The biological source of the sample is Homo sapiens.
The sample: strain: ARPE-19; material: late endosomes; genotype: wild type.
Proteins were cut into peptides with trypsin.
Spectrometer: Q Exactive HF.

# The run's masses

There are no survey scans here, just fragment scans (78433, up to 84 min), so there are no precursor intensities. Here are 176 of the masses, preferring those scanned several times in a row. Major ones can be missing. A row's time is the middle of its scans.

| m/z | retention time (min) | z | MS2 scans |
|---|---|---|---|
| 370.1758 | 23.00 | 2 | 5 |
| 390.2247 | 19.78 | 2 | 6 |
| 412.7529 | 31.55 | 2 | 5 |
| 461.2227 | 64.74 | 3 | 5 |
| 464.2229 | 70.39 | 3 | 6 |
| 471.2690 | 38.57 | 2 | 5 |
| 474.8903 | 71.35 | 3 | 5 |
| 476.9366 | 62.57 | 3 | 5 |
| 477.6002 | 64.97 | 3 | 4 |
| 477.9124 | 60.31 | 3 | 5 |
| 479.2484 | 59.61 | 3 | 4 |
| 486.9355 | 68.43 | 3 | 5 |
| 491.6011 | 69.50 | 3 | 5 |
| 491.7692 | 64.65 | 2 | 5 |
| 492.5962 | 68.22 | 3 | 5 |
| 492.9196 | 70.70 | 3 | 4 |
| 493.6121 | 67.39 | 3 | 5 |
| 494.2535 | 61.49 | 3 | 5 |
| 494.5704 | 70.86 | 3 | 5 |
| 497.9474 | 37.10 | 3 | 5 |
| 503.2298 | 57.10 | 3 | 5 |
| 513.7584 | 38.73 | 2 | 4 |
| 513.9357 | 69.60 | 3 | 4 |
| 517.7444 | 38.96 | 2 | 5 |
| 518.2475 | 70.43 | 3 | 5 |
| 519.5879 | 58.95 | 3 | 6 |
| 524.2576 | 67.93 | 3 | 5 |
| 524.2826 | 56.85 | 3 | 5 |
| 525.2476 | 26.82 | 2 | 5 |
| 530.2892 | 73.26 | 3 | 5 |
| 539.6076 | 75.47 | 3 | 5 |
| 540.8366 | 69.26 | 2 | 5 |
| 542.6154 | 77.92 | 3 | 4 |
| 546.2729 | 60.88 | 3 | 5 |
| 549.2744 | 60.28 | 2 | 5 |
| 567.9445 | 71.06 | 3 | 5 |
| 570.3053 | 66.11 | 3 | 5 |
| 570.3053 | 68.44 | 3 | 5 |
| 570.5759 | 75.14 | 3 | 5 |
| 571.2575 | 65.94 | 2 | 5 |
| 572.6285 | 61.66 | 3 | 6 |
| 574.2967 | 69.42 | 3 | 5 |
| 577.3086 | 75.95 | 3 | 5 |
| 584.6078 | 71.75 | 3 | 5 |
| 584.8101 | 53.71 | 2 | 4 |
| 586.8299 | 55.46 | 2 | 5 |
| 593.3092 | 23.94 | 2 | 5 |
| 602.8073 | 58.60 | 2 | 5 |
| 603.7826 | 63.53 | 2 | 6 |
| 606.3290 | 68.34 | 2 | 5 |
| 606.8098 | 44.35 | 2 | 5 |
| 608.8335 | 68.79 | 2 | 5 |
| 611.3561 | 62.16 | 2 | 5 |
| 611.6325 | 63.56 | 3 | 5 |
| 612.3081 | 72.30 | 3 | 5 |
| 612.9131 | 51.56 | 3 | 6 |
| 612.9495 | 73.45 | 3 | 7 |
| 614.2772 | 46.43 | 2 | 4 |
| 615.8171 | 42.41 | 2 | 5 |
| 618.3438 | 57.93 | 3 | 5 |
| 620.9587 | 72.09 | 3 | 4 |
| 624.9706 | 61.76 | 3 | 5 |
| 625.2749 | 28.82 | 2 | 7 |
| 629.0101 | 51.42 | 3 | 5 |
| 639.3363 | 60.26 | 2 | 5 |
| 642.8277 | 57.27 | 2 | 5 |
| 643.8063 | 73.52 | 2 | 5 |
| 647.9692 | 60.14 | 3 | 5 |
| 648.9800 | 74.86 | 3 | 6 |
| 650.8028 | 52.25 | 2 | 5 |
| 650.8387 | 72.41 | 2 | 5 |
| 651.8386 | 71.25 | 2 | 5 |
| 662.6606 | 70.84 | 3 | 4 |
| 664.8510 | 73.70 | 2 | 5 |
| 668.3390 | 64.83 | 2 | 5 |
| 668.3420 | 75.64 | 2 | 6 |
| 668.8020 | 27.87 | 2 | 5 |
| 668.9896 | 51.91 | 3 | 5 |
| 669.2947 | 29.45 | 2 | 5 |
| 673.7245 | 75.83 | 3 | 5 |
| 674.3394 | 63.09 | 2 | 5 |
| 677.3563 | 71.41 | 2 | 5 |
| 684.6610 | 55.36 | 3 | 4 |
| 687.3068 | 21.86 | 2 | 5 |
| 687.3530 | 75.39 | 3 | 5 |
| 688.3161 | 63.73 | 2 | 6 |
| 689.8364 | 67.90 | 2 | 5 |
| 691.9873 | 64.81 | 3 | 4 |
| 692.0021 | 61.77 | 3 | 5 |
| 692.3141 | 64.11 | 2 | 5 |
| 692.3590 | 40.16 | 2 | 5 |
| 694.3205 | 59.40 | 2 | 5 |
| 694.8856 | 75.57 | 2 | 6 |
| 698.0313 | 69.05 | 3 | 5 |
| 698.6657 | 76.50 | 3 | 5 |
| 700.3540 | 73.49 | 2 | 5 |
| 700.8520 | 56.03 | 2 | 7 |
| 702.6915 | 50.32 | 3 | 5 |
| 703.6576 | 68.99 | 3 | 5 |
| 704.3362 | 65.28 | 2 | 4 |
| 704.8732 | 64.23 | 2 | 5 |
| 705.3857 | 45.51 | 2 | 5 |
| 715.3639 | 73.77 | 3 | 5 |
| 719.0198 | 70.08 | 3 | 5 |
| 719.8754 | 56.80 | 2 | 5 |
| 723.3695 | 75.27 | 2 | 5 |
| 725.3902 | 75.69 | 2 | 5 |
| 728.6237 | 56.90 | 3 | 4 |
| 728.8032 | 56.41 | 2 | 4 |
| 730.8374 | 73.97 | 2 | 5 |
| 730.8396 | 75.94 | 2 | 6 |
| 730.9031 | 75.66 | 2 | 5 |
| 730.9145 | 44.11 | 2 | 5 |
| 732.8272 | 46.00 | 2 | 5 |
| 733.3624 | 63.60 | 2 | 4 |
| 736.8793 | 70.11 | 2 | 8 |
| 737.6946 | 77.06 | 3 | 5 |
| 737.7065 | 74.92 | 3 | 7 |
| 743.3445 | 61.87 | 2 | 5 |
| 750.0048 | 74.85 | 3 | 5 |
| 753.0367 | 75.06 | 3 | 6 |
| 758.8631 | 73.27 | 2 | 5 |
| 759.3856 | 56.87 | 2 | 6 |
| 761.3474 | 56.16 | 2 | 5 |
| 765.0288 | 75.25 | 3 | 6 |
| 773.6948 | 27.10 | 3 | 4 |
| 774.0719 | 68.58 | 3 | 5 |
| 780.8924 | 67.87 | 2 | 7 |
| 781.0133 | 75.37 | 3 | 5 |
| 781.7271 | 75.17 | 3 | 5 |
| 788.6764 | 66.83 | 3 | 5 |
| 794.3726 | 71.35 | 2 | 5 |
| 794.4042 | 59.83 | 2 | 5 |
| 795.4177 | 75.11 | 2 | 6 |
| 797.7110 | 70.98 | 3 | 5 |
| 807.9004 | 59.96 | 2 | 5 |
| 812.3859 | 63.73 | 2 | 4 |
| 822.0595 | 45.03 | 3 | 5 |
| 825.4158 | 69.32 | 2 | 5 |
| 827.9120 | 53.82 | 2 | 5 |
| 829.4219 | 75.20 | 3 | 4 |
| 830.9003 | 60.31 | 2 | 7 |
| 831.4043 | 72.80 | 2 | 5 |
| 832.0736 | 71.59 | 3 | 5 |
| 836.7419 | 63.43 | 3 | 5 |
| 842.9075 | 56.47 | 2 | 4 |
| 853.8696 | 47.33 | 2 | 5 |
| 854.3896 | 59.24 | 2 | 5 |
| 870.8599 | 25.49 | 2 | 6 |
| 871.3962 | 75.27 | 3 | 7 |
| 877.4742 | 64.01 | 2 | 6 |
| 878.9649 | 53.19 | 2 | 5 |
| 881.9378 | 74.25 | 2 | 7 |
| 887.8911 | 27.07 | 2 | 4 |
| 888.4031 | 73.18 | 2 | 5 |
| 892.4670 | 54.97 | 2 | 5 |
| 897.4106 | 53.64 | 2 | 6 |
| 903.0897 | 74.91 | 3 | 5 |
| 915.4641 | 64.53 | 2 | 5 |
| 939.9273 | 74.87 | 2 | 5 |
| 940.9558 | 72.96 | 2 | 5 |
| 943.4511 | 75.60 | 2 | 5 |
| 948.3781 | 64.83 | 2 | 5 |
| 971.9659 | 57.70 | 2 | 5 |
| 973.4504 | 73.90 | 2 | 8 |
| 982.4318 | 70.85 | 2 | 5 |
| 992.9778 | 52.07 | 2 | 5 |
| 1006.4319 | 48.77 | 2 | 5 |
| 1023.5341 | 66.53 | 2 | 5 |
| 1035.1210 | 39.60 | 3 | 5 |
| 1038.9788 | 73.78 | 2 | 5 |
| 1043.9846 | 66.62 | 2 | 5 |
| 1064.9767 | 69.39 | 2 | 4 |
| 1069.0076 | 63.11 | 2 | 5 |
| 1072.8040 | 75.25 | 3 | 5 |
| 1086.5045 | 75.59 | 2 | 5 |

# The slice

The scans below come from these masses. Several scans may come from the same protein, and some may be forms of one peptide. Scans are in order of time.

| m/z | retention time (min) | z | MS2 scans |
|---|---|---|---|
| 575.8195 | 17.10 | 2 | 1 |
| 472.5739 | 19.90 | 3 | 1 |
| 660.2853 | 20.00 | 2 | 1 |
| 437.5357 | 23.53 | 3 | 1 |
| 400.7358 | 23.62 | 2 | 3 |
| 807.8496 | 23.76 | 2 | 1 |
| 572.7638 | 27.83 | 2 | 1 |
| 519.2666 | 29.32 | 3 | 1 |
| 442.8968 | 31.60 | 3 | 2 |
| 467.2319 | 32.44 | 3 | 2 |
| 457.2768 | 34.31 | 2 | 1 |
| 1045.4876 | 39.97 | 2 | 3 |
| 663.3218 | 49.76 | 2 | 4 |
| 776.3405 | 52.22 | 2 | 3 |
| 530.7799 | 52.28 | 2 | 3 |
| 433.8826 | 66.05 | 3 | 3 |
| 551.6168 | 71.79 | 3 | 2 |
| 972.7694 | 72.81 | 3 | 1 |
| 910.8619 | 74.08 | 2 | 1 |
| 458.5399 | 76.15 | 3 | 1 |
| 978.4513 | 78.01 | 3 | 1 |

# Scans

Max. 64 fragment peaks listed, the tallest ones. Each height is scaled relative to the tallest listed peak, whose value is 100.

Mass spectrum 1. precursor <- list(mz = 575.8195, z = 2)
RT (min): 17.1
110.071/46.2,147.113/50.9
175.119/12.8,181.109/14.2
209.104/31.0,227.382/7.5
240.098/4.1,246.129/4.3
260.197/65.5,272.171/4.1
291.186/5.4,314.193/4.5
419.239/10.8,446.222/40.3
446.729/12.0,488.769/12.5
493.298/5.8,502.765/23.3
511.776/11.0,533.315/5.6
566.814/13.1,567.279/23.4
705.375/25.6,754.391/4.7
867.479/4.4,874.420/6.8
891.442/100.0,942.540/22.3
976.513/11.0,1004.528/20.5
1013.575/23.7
Best hit: HAKRPDADLK
Probability: 99%
Protein: Calnexin (CANX, P27824)
Ion assignments:
ion	m/z
imm. H	110.071
y1	147.113
a2	181.109
b2	209.104
y2	260.197
b8^2	446.222
b4	493.298
b9^2	502.765
p-18^2	566.814
b6	705.375
b8-17	874.420
b8	891.442
y8	942.540
b9	1004.528
y9	1013.575

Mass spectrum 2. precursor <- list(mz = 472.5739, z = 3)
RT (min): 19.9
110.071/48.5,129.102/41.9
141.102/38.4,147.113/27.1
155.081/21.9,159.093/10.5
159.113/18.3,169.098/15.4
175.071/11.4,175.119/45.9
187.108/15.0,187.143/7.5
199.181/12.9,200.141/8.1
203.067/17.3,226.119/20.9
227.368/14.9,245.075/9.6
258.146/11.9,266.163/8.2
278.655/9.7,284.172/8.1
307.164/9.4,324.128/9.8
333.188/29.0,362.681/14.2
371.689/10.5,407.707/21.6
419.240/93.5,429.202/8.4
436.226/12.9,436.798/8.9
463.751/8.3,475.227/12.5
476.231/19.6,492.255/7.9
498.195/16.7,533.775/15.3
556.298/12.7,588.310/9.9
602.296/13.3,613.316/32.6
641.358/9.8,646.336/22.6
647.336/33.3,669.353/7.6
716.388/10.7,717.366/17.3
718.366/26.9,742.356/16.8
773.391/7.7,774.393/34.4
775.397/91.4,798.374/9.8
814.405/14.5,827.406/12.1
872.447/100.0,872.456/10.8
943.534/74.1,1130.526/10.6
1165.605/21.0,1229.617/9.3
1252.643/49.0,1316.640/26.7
Best hit: VSVM(ox)RPQPGDTGR
Probability: 99%
Protein: Anthrax toxin receptor 1 (ANTXR1, Q9H6X2)
Ion assignments:
ion	m/z
a2	159.113
b2-18	169.098
y1	175.119
b2	187.108
y3	333.188
b9-17^2	476.231
y9^2	492.255
y6	602.296
y8	827.406
y10	1130.526
y11-64	1165.605
y11	1229.617
y12-64	1252.643
y12	1316.640

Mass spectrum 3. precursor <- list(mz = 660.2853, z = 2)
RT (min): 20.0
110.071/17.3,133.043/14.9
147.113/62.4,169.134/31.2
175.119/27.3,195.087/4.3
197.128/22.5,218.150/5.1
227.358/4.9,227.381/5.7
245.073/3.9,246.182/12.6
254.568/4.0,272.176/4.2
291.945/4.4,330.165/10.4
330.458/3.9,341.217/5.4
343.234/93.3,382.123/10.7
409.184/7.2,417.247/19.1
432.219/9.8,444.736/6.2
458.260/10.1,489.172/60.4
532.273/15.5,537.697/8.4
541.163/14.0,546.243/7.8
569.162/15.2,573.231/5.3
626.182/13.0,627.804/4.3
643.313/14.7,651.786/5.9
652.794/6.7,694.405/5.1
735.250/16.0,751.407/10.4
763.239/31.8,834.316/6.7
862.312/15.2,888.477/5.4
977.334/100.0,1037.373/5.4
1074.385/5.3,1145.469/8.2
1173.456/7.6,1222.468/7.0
Best hit: C(cam)Q(-nh3)C(cam)HGHVDPVK
Probability: 90%
Protein: Multiple epidermal growth factor-like domains protein 9 (MEGF9, Q9H1U4)
Ion assignments:
ion	m/z
imm. H	110.071
a1	133.043
y1	147.113
internal PV-28	169.134
internal HG	195.087
internal PV	197.128
y2	246.182
y3	343.234
b6^2	382.123
internal GHVD	409.184
y8^2	444.736
y4	458.260
b8^2	489.172
b9^2	537.697
a4	541.163
b4	569.162
b5	626.182
a6	735.250
y7	751.407
b6	763.239
a7	834.316
b7	862.312
y8	888.477
b8	977.334
b9	1074.385
b10	1173.456

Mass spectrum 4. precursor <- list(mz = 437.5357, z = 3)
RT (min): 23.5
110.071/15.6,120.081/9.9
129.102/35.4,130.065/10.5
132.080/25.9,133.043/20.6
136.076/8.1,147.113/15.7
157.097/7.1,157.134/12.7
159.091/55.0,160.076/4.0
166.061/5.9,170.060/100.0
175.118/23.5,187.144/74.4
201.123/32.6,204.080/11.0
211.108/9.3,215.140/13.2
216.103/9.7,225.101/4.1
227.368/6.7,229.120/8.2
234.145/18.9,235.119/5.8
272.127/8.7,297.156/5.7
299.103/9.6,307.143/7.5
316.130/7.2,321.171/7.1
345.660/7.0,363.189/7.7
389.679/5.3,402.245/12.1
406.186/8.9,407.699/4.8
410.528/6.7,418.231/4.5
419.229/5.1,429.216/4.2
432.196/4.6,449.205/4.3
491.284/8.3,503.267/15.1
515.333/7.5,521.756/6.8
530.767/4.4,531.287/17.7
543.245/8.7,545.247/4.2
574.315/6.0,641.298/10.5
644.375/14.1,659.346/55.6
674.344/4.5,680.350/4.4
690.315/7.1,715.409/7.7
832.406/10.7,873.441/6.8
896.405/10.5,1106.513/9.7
Best hit: WEVEEM(ox)KESK
Probability: 99%
Protein: Calnexin (CANX, P27824)
Ion assignments:
ion	m/z
y1-18	129.102
y1	147.113
imm. W	159.091
y2	234.145
b2	316.130
y3	363.189
y4	491.284
y7-64	832.406
y7	896.405
y9-18	1106.513
Another precursor seems to contribute: C(cam)AELQVR, 2+, precursor 438.22. Ions: y1 175.118, y3 402.245, y4 515.333, y5 644.375, y6 715.409

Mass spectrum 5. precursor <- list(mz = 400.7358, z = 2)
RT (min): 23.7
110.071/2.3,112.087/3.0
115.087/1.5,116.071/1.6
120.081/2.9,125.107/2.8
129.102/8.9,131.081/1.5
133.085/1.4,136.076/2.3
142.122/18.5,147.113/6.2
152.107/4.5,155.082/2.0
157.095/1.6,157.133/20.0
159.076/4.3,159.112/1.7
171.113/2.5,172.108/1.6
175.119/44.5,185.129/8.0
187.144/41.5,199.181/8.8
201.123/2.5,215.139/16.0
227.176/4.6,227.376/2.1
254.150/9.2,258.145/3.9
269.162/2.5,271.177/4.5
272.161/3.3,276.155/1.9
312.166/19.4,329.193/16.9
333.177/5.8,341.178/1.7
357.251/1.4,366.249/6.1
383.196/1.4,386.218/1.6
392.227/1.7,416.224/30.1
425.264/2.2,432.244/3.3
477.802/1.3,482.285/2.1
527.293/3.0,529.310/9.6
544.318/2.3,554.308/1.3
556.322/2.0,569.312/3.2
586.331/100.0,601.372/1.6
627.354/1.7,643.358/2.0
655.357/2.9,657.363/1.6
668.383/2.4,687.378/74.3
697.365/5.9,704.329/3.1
Best hit: ITGLSPGR
Probability: 99%
Protein: Protein spinster homolog 1 (SPNS1, Q9H2V7)
Ion assignments:
ion	m/z
imm. R-17	112.087
internal TG-28	131.081
internal PG	155.082
internal TG	159.076
internal GL	171.113
y1	175.119
a2	187.144
internal LS	201.123
b2	215.139
b3-18	254.150
internal GLS	258.145
b3	272.161
y3-17	312.166
y3	329.193
y4	416.224
y5	529.310
y6	586.331
y7	687.378

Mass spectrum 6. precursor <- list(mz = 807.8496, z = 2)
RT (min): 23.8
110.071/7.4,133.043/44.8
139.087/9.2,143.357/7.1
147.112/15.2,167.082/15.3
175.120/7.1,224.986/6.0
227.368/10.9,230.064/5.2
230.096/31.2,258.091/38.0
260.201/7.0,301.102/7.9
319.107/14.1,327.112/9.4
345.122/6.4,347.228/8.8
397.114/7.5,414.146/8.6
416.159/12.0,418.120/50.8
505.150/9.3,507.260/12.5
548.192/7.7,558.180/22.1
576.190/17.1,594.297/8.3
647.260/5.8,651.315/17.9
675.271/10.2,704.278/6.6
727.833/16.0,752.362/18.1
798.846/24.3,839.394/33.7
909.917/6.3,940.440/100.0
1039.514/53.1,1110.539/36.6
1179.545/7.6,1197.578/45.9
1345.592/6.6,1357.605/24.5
Best hit: C(cam)PC(cam)SAVTSTGSC(cam)SIK
Probability: 99%
Protein: Multiple epidermal growth factor-like domains protein 9 (MEGF9, Q9H1U4)
Ion assignments:
ion	m/z
a1	133.043
y1	147.112
a2	230.096
b2	258.091
y2	260.201
internal C(cam)SA	319.107
internal PC(cam)S-18	327.112
internal PC(cam)S	345.122
y3	347.228
internal PC(cam)SA	416.159
b3	418.120
b4	505.150
y4	507.260
a5	548.192
b5-18	558.180
b5	576.190
y5	594.297
y6	651.315
y14^2	727.833
y7	752.362
p-18^2	798.846
y8	839.394
y9	940.440
y10	1039.514
y11	1110.539
y12	1197.578
y13	1357.605

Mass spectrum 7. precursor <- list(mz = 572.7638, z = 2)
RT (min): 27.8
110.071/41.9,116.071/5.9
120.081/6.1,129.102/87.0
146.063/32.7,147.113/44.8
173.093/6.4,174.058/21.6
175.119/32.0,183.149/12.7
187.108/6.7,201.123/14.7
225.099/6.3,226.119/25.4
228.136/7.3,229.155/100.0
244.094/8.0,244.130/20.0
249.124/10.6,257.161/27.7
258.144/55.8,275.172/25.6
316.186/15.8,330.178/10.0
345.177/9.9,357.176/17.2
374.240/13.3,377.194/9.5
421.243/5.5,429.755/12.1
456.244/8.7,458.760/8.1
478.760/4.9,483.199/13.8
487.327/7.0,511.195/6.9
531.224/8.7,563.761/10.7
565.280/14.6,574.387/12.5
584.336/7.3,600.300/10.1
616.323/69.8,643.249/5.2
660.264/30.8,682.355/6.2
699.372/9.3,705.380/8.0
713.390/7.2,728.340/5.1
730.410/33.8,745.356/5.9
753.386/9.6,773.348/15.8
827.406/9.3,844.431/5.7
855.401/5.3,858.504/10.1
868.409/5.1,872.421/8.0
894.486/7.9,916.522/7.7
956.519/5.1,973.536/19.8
Best hit: EFDHPNVMR
Probability: 99%
Protein: Tyrosine-protein kinase receptor UFO (AXL, P30530)
Ion assignments:
ion	m/z
imm. H	110.071
imm. F	120.081
y1	175.119
a2	249.124
y6^2	377.194
b4-18	511.195
p-18^2	563.761
y5	616.323
y6	753.386
y7	868.409

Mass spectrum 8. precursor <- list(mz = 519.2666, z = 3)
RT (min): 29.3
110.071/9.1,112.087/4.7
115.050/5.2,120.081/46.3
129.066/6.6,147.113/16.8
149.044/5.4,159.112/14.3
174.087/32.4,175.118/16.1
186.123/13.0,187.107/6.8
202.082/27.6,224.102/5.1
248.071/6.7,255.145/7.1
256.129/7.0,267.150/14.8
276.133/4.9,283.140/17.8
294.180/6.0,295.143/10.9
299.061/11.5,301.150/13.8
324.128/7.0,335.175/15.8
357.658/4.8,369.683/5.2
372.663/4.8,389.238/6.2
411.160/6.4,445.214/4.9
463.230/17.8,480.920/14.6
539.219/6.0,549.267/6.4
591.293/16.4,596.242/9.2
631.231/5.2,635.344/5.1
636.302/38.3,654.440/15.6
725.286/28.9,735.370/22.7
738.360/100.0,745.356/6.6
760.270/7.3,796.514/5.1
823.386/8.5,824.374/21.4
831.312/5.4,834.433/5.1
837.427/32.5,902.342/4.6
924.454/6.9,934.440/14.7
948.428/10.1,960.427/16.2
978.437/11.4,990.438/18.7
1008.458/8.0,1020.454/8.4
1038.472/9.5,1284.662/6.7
Best hit: DRDDEEAAPLLRR
Probability: 90%
Protein: H(+)/Cl(-) exchange transporter 7 (CLCN7, P51798)
Ion assignments:
ion	m/z
imm. R-17	112.087
y1	175.118
y12^3	480.920
b5	631.231
y5	654.440
b6	760.270
y7	796.514
b7	831.312
b8	902.342
y11	1284.662
Another precursor seems to contribute: DAHSQGEVVSC(cam)LEK, 3+, precursor 520.24. Ions: y1 147.113, b3 324.128, y3 389.238, b4 411.160, b5 539.219, y4 549.267, b6 596.242, y5 636.302, b7 725.286, y6 735.370, y7 834.433

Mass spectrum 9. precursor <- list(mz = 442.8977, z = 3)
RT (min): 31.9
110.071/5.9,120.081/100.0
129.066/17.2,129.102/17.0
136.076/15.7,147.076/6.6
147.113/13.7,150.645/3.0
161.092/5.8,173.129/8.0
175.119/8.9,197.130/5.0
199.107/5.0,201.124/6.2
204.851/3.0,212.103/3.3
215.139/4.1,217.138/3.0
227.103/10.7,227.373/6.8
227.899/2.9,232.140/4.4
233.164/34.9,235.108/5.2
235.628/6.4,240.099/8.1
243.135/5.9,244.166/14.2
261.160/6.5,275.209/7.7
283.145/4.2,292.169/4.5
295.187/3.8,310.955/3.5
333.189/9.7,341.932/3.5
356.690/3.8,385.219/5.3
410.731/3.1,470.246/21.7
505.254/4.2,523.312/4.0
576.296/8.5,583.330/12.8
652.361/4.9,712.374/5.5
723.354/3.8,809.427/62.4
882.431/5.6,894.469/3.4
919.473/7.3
Best hit: FLEQPEIHTGR
Probability: 99%
Protein: Zinc transporter 6 (SLC30A6, Q6NXT4)
Ion assignments:
ion	m/z
imm. H	110.071
imm. F	120.081
y1	175.119
internal PE-28	199.107
internal LE-28	215.139
internal PE	227.103
y2	232.140
a2	233.164
y4^2	235.628
internal LE	243.135
b2	261.160
y5^2	292.169
y3	333.189
y6^2	356.690
y4	470.246
y5	583.330
y6	712.374
y7	809.427
y8-18	919.473

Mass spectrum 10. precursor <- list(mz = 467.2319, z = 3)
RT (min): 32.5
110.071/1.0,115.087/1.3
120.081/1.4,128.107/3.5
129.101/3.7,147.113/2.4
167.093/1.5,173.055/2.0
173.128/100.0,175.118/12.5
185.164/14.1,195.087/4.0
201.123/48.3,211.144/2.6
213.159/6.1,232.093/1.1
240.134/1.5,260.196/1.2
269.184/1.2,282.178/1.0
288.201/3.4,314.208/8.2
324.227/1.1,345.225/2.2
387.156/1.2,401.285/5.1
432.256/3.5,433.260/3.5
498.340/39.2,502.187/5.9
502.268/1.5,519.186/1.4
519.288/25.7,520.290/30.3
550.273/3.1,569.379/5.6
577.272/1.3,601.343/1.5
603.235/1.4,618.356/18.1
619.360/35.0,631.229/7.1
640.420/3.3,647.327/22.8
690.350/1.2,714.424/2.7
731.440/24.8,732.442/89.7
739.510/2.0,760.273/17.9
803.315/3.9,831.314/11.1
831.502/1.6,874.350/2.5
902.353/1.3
Relative to scan 8, this peptide measures about 156.10 Da lighter. The peaks in common include scan 8's b5, b6, b7, b8 and y1. Moved by the same mass: that scan's y5 to 498.340 (y4 here), y7 to 640.420 (y6 here).
Best hit: DRDDEEAAPLLR
Probability: 99%
Protein: H(+)/Cl(-) exchange transporter 7 (CLCN7, P51798)
Ion assignments:
ion	m/z
y1	175.118
y2	288.201
b3	387.156
y3	401.285
y4	498.340
b4	502.187
y5	569.379
a5	603.235
b5	631.229
y6	640.420
b6	760.273
a7	803.315
b7	831.314
a8	874.350
b8	902.353

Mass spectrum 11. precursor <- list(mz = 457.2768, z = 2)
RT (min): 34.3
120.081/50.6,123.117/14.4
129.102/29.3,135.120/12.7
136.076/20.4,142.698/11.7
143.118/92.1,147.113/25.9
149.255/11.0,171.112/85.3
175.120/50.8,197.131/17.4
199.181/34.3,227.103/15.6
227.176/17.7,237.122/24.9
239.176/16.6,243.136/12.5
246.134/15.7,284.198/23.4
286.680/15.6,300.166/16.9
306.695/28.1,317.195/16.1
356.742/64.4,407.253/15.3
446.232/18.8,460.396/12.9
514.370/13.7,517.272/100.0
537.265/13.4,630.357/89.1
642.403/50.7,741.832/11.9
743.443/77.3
Best hit: AVLLAEAAR
Probability: 99%
Protein: Sterol regulatory element-binding protein 2 (SREBF2, Q12772)
Ion assignments:
ion	m/z
a2	143.118
b2	171.112
y1	175.120
internal LL-28	199.181
internal LL	227.176
b3	284.198
y3-17	300.166
y3	317.195
y4	446.232
y5	517.272
y6	630.357
y7	743.443

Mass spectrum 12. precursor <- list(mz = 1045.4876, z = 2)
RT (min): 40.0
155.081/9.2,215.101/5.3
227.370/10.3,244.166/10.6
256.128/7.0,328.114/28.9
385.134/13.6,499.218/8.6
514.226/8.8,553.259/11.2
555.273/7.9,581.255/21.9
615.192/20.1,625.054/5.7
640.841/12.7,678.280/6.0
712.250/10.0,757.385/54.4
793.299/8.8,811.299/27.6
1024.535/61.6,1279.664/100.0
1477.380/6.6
Best hit: DDPDDGPVPGTPGLPGSTGNPK
Probability: 90%
Protein: Protein spinster homolog 1 (SPNS1, Q9H2V7)
Ion assignments:
ion	m/z
internal GP	155.081
y2	244.166
internal PGT	256.128
b3	328.114
internal PDDG	385.134
internal PGSTGN	514.226
internal PDDGPV	581.255
b6	615.192
b7	712.250
y8	757.385
b8-18	793.299
y11	1024.535
y14	1279.664

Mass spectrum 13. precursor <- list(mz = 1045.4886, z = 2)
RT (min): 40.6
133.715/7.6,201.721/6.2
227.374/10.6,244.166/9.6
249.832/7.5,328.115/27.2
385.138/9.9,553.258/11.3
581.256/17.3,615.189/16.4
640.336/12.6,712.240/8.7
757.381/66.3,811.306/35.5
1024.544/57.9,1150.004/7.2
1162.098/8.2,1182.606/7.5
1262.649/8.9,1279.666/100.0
Same precursor as scan 12. The peaks in common include that scan's b3, b6, b7, y2, y8, y11 and y14.
Best hit: DDPDDGPVPGTPGLPGSTGNPK
Probability: 90%
Protein: Protein spinster homolog 1 (SPNS1, Q9H2V7)
Ion assignments:
ion	m/z
y2	244.166
b3	328.115
internal PDDG	385.138
internal PDDGPV	581.256
b6	615.189
y14^2	640.336
b7	712.240
y8	757.381
b8	811.306
y11	1024.544
y13	1182.606
y14-17	1262.649
y14	1279.666

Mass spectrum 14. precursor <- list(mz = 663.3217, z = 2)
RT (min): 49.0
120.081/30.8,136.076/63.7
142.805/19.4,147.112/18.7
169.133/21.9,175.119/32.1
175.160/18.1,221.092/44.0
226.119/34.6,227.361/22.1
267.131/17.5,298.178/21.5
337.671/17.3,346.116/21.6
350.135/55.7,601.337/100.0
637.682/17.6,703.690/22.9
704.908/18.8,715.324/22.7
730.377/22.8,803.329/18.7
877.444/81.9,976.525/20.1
Best hit: YGEVFEPTVER
Probability: 99%
Protein: Tyrosine-protein kinase receptor UFO (AXL, P30530)
Ion assignments:
ion	m/z
imm. F	120.081
imm. Y	136.076
y1	175.119
b2	221.092
internal PTV	298.178
b3	350.135
y5	601.337
y6	730.377
y7	877.444
y8	976.525

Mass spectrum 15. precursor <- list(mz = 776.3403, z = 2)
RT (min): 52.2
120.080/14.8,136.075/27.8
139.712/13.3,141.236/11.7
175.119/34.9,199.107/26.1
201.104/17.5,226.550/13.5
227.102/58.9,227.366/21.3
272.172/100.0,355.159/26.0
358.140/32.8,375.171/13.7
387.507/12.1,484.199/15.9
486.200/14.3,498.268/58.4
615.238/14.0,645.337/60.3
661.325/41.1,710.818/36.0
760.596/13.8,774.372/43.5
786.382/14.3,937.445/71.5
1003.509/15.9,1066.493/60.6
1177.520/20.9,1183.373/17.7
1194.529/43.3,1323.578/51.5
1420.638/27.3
Best hit: MPEQEYEFPEPR
Probability: 99%
Protein: Anthrax toxin receptor 1 (ANTXR1, Q9H6X2)
Ion assignments:
ion	m/z
imm. F	120.080
imm. Y	136.075
y1	175.119
internal PE-28	199.107
a2	201.104
internal PE	227.102
y2	272.172
internal PEQ	355.159
b3	358.140
internal PEQE	484.199
b4	486.200
y4	498.268
b5	615.238
y5	645.337
y11^2	710.818
y6	774.372
y7	937.445
y8	1066.493
y9-17	1177.520
y9	1194.529
y10	1323.578
y11	1420.638

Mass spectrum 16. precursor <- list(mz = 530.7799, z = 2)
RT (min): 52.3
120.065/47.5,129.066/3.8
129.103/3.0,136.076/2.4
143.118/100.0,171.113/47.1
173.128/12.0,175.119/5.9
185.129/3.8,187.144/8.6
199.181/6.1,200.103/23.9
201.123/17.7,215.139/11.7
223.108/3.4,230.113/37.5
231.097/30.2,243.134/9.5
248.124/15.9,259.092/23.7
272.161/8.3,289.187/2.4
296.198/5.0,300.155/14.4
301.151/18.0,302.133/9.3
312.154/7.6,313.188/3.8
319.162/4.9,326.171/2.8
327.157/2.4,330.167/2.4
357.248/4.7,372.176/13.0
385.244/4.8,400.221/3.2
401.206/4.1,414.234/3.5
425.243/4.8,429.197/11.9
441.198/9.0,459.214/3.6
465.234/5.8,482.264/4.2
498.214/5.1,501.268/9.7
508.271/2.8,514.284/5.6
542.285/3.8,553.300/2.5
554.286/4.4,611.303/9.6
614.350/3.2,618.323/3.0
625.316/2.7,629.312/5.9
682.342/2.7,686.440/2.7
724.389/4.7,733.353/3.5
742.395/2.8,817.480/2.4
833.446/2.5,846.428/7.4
Best hit: GLEELSLAQT
Probability: 99%
Protein: H(+)/Cl(-) exchange transporter 7 (CLCN7, P51798)
Ion assignments:
ion	m/z
y1	120.065
a2	143.118
b2	171.113
internal LS-28	173.128
internal LA	185.129
internal AQ	200.103
internal LS	201.123
internal LE-28	215.139
y2-18	230.113
y2-17	231.097
internal LE	243.134
y2	248.124
internal EE	259.092
a3	272.161
b3	300.155
y3-18	301.151
y3-17	302.133
internal ELS-18	312.154
internal LAQ	313.188
y3	319.162
internal ELS	330.167
internal LEE	372.176
internal LSLA	385.244
internal SLAQ	400.221
a4	401.206
y4-18	414.234
b4	429.197
y5-18	501.268
a5	514.284
b5	542.285
b6-18	611.303
y6-18	614.350
b6	629.312
b7-18	724.389
b7	742.395

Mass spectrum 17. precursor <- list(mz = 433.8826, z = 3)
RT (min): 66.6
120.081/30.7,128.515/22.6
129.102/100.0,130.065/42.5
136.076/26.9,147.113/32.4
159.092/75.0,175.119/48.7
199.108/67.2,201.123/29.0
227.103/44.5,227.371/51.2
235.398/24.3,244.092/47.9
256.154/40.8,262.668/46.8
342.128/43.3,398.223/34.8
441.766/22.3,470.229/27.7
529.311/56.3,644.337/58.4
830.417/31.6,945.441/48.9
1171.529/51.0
Best hit: KPEDWDERPK
Probability: 99%
Protein: Calnexin (CANX, P27824)
Ion assignments:
ion	m/z
y1-18	129.102
y1	147.113
imm. W	159.092
b4-17^2	227.103
y4-18^2	256.154
internal PED	342.128
b4	470.229
y4	529.311
y5	644.337
y6	830.417
y7	945.441
y9	1171.529

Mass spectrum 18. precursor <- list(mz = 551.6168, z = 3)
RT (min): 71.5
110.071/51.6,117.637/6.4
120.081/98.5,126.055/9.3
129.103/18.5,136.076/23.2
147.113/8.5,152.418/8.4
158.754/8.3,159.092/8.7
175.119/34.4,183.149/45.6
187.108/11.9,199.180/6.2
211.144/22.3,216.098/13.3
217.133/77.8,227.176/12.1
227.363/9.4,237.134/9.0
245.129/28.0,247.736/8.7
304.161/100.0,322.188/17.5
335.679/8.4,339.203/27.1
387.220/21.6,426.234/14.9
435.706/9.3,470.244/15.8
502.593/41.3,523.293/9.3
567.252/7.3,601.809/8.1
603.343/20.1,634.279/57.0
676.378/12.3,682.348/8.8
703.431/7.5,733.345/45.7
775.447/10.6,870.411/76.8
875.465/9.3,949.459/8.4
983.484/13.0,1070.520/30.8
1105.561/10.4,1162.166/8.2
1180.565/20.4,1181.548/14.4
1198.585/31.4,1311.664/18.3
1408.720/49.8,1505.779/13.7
Best hit: FPPIQSIHVSQDER
Probability: 99%
Protein: H(+)/Cl(-) exchange transporter 7 (CLCN7, P51798)
Ion assignments:
ion	m/z
imm. H	110.071
imm. F	120.081
y1	175.119
internal PI-28	183.149
internal VS	187.108
internal PI	211.144
internal QS	216.098
a2	217.133
internal HV	237.134
b2	245.129
y2	304.161
internal PIQ	339.203
internal PIQS	426.234
y7^2	435.706
y12^3	470.244
y13^3	502.593
y5	634.279
internal PIQSIH	676.378
y6	733.345
y7	870.411
y8	983.484
y9	1070.520
y10-18	1180.565
y10-17	1181.548
y10	1198.585
y11	1311.664
y12	1408.720
y13	1505.779

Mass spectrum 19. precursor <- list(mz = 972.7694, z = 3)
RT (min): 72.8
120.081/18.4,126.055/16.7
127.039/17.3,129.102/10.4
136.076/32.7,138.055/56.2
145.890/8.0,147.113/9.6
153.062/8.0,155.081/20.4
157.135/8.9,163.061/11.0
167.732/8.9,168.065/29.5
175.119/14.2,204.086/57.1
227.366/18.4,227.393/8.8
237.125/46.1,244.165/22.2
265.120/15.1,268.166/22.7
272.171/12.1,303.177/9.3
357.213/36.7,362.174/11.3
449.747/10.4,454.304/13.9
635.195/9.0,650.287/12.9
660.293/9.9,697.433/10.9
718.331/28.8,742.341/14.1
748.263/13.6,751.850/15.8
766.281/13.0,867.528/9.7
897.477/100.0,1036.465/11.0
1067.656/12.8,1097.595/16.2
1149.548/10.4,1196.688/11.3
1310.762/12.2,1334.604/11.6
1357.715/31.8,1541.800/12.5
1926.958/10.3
Best hit: EC(cam)TM(ox)DLSEFMNPSPYTVPQEASLPR as its M+1 isotope
Probability: 90%
Protein: H(+)/Cl(-) exchange transporter 7 (CLCN7, P51798)
Ion assignments:
ion	m/z
imm. F	120.081
imm. Y	136.076
y1	175.119
y2	272.171
internal PYT	362.174
b6-18	748.263
b6	766.281
y8	897.477
y10	1097.595
y12	1357.715
y14	1541.800

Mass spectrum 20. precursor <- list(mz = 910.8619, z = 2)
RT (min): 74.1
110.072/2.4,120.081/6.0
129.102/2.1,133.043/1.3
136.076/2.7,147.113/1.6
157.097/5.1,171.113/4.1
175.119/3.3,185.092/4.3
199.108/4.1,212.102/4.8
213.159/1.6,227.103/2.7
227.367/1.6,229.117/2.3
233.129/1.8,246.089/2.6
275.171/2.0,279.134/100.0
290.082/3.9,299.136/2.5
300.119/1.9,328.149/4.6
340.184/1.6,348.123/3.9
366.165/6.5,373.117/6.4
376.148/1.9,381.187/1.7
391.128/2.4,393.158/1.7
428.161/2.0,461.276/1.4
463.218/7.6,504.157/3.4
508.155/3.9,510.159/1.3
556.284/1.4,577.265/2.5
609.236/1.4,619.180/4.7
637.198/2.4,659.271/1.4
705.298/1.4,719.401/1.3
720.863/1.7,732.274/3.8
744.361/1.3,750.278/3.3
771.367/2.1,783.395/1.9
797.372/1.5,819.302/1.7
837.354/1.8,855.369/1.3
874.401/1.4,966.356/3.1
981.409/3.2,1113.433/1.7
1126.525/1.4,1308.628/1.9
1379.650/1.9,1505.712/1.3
Best hit: EC(cam)TMDLSEFMNPSPY
Probability: 99%
Protein: H(+)/Cl(-) exchange transporter 7 (CLCN7, P51798)
Ion assignments:
ion	m/z
imm. F	120.081
imm. C(cam)	133.043
imm. Y	136.076
internal PS-28	157.097
internal PS	185.092
internal NP	212.102
internal DL	229.117
internal MN	246.089
y2	279.134
b2	290.082
internal NPS	299.136
internal TMD	348.123
y3	366.165
b3-18	373.117
b3	391.128
internal FMN	393.158
y4	463.218
b4-18	504.157
internal C(cam)TMD	508.155
y5	577.265
b5-18	619.180
b5	637.198
b6-18	732.274
b6	750.278
b7-18	819.302
y7-18	837.354
y7	855.369
b8	966.356
b9	1113.433

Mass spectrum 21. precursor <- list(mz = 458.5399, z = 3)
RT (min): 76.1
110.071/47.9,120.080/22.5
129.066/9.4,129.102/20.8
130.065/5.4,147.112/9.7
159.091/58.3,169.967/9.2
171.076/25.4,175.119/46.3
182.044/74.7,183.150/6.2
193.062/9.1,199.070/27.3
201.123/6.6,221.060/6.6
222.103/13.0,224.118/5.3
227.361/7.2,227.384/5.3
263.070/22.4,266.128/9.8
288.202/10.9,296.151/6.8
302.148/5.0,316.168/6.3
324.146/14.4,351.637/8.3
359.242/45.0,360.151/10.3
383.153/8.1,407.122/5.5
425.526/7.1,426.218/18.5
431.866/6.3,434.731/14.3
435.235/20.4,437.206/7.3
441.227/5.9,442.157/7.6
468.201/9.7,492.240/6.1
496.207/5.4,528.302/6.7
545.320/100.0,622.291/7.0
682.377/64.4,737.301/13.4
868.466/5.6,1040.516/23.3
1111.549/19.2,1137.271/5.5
Best hit: DM(ox)AGDWHWALR
Probability: 99%
Protein: Protein spinster homolog 1 (SPNS1, Q9H2V7)
Ion assignments:
ion	m/z
imm. H	110.071
internal AG	129.066
imm. W	159.091
y1	175.119
b2-64	199.070
b2	263.070
y2	288.202
internal WH-28	296.151
internal WH	324.146
y3	359.242
y6-17^2	426.218
y6^2	434.731
p-64^3	437.206
b5-64	442.157
y7^2	492.240
y4-17	528.302
y4	545.320
y5	682.377
y6	868.466
y8	1040.516
y9	1111.549

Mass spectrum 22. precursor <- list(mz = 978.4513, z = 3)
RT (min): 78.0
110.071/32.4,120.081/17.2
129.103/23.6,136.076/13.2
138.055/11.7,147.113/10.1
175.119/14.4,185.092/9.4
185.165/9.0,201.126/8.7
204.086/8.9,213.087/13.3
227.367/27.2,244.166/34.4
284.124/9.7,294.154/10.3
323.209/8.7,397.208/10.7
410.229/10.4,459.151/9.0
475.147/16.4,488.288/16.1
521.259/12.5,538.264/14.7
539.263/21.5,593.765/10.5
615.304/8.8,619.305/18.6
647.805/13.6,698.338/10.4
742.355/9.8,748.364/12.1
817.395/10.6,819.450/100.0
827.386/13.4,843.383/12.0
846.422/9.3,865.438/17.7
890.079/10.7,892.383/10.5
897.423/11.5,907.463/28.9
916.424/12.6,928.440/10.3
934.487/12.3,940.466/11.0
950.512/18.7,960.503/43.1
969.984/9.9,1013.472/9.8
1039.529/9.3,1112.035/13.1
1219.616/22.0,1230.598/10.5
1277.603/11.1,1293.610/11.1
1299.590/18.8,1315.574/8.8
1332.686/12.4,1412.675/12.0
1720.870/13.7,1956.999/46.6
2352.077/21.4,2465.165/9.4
Best hit: VGHMSSVELDDELLDPDM(ox)DPPHPFPK
Probability: 55%
Lower-ranked matches: VGHM(ox)SSVELDDELLDPDMDPPHPFPK 35%
The site of the modification is ambiguous.
Protein: H(+)/Cl(-) exchange transporter 7 (CLCN7, P51798)
Ion assignments under the best match:
ion	m/z
imm. H	110.071
imm. F	120.081
a2	129.103
y1	147.113
y2	244.166
b3	294.154
y7^2	410.229
internal DPDM(ox)	475.147
y4	488.288
b7	698.338
y7	819.450
b8	827.386
y8	934.487
b9	940.466
y11	1293.610

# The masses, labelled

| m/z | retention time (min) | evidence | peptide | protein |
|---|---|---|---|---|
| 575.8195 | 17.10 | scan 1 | HAKRPDADLK | CANX |
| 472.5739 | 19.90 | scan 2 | VSVM(ox)RPQPGDTGR | ANTXR1 |
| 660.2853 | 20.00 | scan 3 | C(cam)Q(-nh3)C(cam)HGHVDPVK | MEGF9 |
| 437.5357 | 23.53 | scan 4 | WEVEEM(ox)KESK | CANX |
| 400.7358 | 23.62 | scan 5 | ITGLSPGR | SPNS1 |
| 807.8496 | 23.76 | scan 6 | C(cam)PC(cam)SAVTSTGSC(cam)SIK | MEGF9 |
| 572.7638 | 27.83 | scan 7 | EFDHPNVMR | AXL |
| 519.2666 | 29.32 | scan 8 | DRDDEEAAPLLRR | CLCN7 |
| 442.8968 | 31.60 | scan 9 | FLEQPEIHTGR | SLC30A6 |
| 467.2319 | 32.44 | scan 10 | DRDDEEAAPLLR | CLCN7 |
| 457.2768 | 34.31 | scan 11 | AVLLAEAAR | SREBF2 |
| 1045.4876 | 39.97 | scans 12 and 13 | DDPDDGPVPGTPGLPGSTGNPK | SPNS1 |
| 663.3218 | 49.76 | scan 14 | YGEVFEPTVER | AXL |
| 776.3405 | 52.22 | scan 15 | MPEQEYEFPEPR | ANTXR1 |
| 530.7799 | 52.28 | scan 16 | GLEELSLAQT | CLCN7 |
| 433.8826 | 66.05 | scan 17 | KPEDWDERPK | CANX |
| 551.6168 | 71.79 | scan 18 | FPPIQSIHVSQDER | CLCN7 |
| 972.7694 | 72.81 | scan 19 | EC(cam)TM(ox)DLSEFMNPSPYTVPQEASLPR as its M+1 isotope | CLCN7 |
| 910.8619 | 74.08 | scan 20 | EC(cam)TMDLSEFMNPSPY | CLCN7 |
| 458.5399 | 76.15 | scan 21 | DM(ox)AGDWHWALR | SPNS1 |
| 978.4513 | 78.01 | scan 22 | VGHMSSVELDDELLDPDM(ox)DPPHPFPK (site uncertain) | CLCN7 |

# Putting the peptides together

- Scans 1, 4 and 17: 3 peptides of Calnexin (CANX, P27824). These scans cover residues 104-113, 218-227 and 283-292 of its 592 residues.
- Scans 2 and 15: 2 peptides of Anthrax toxin receptor 1 (ANTXR1, Q9H6X2). These scans cover residues 420-431 and 468-480 of its 564 residues.
- Scans 3 and 6: 2 peptides of Multiple epidermal growth factor-like domains protein 9 (MEGF9, Q9H1U4). These scans cover residues 349-363 and 400-410 of its 602 residues.
- Scans 5, 12, 13 and 21: 3 peptides of Protein spinster homolog 1 (SPNS1, Q9H2V7). These scans cover residues 14-35, 50-57 and 211-221 of its 528 residues.
- Scans 7 and 14: 2 peptides of Tyrosine-protein kinase receptor UFO (AXL, P30530). These scans cover residues 481-491 and 591-599 of its 894 residues.
- Scans 8, 10, 16, 18, 19, 20 and 22: 7 peptides of H(+)/Cl(-) exchange transporter 7 (CLCN7, P51798). These scans cover residues 14-26, 56-81, 718-756 and 796-805 of its 805 residues.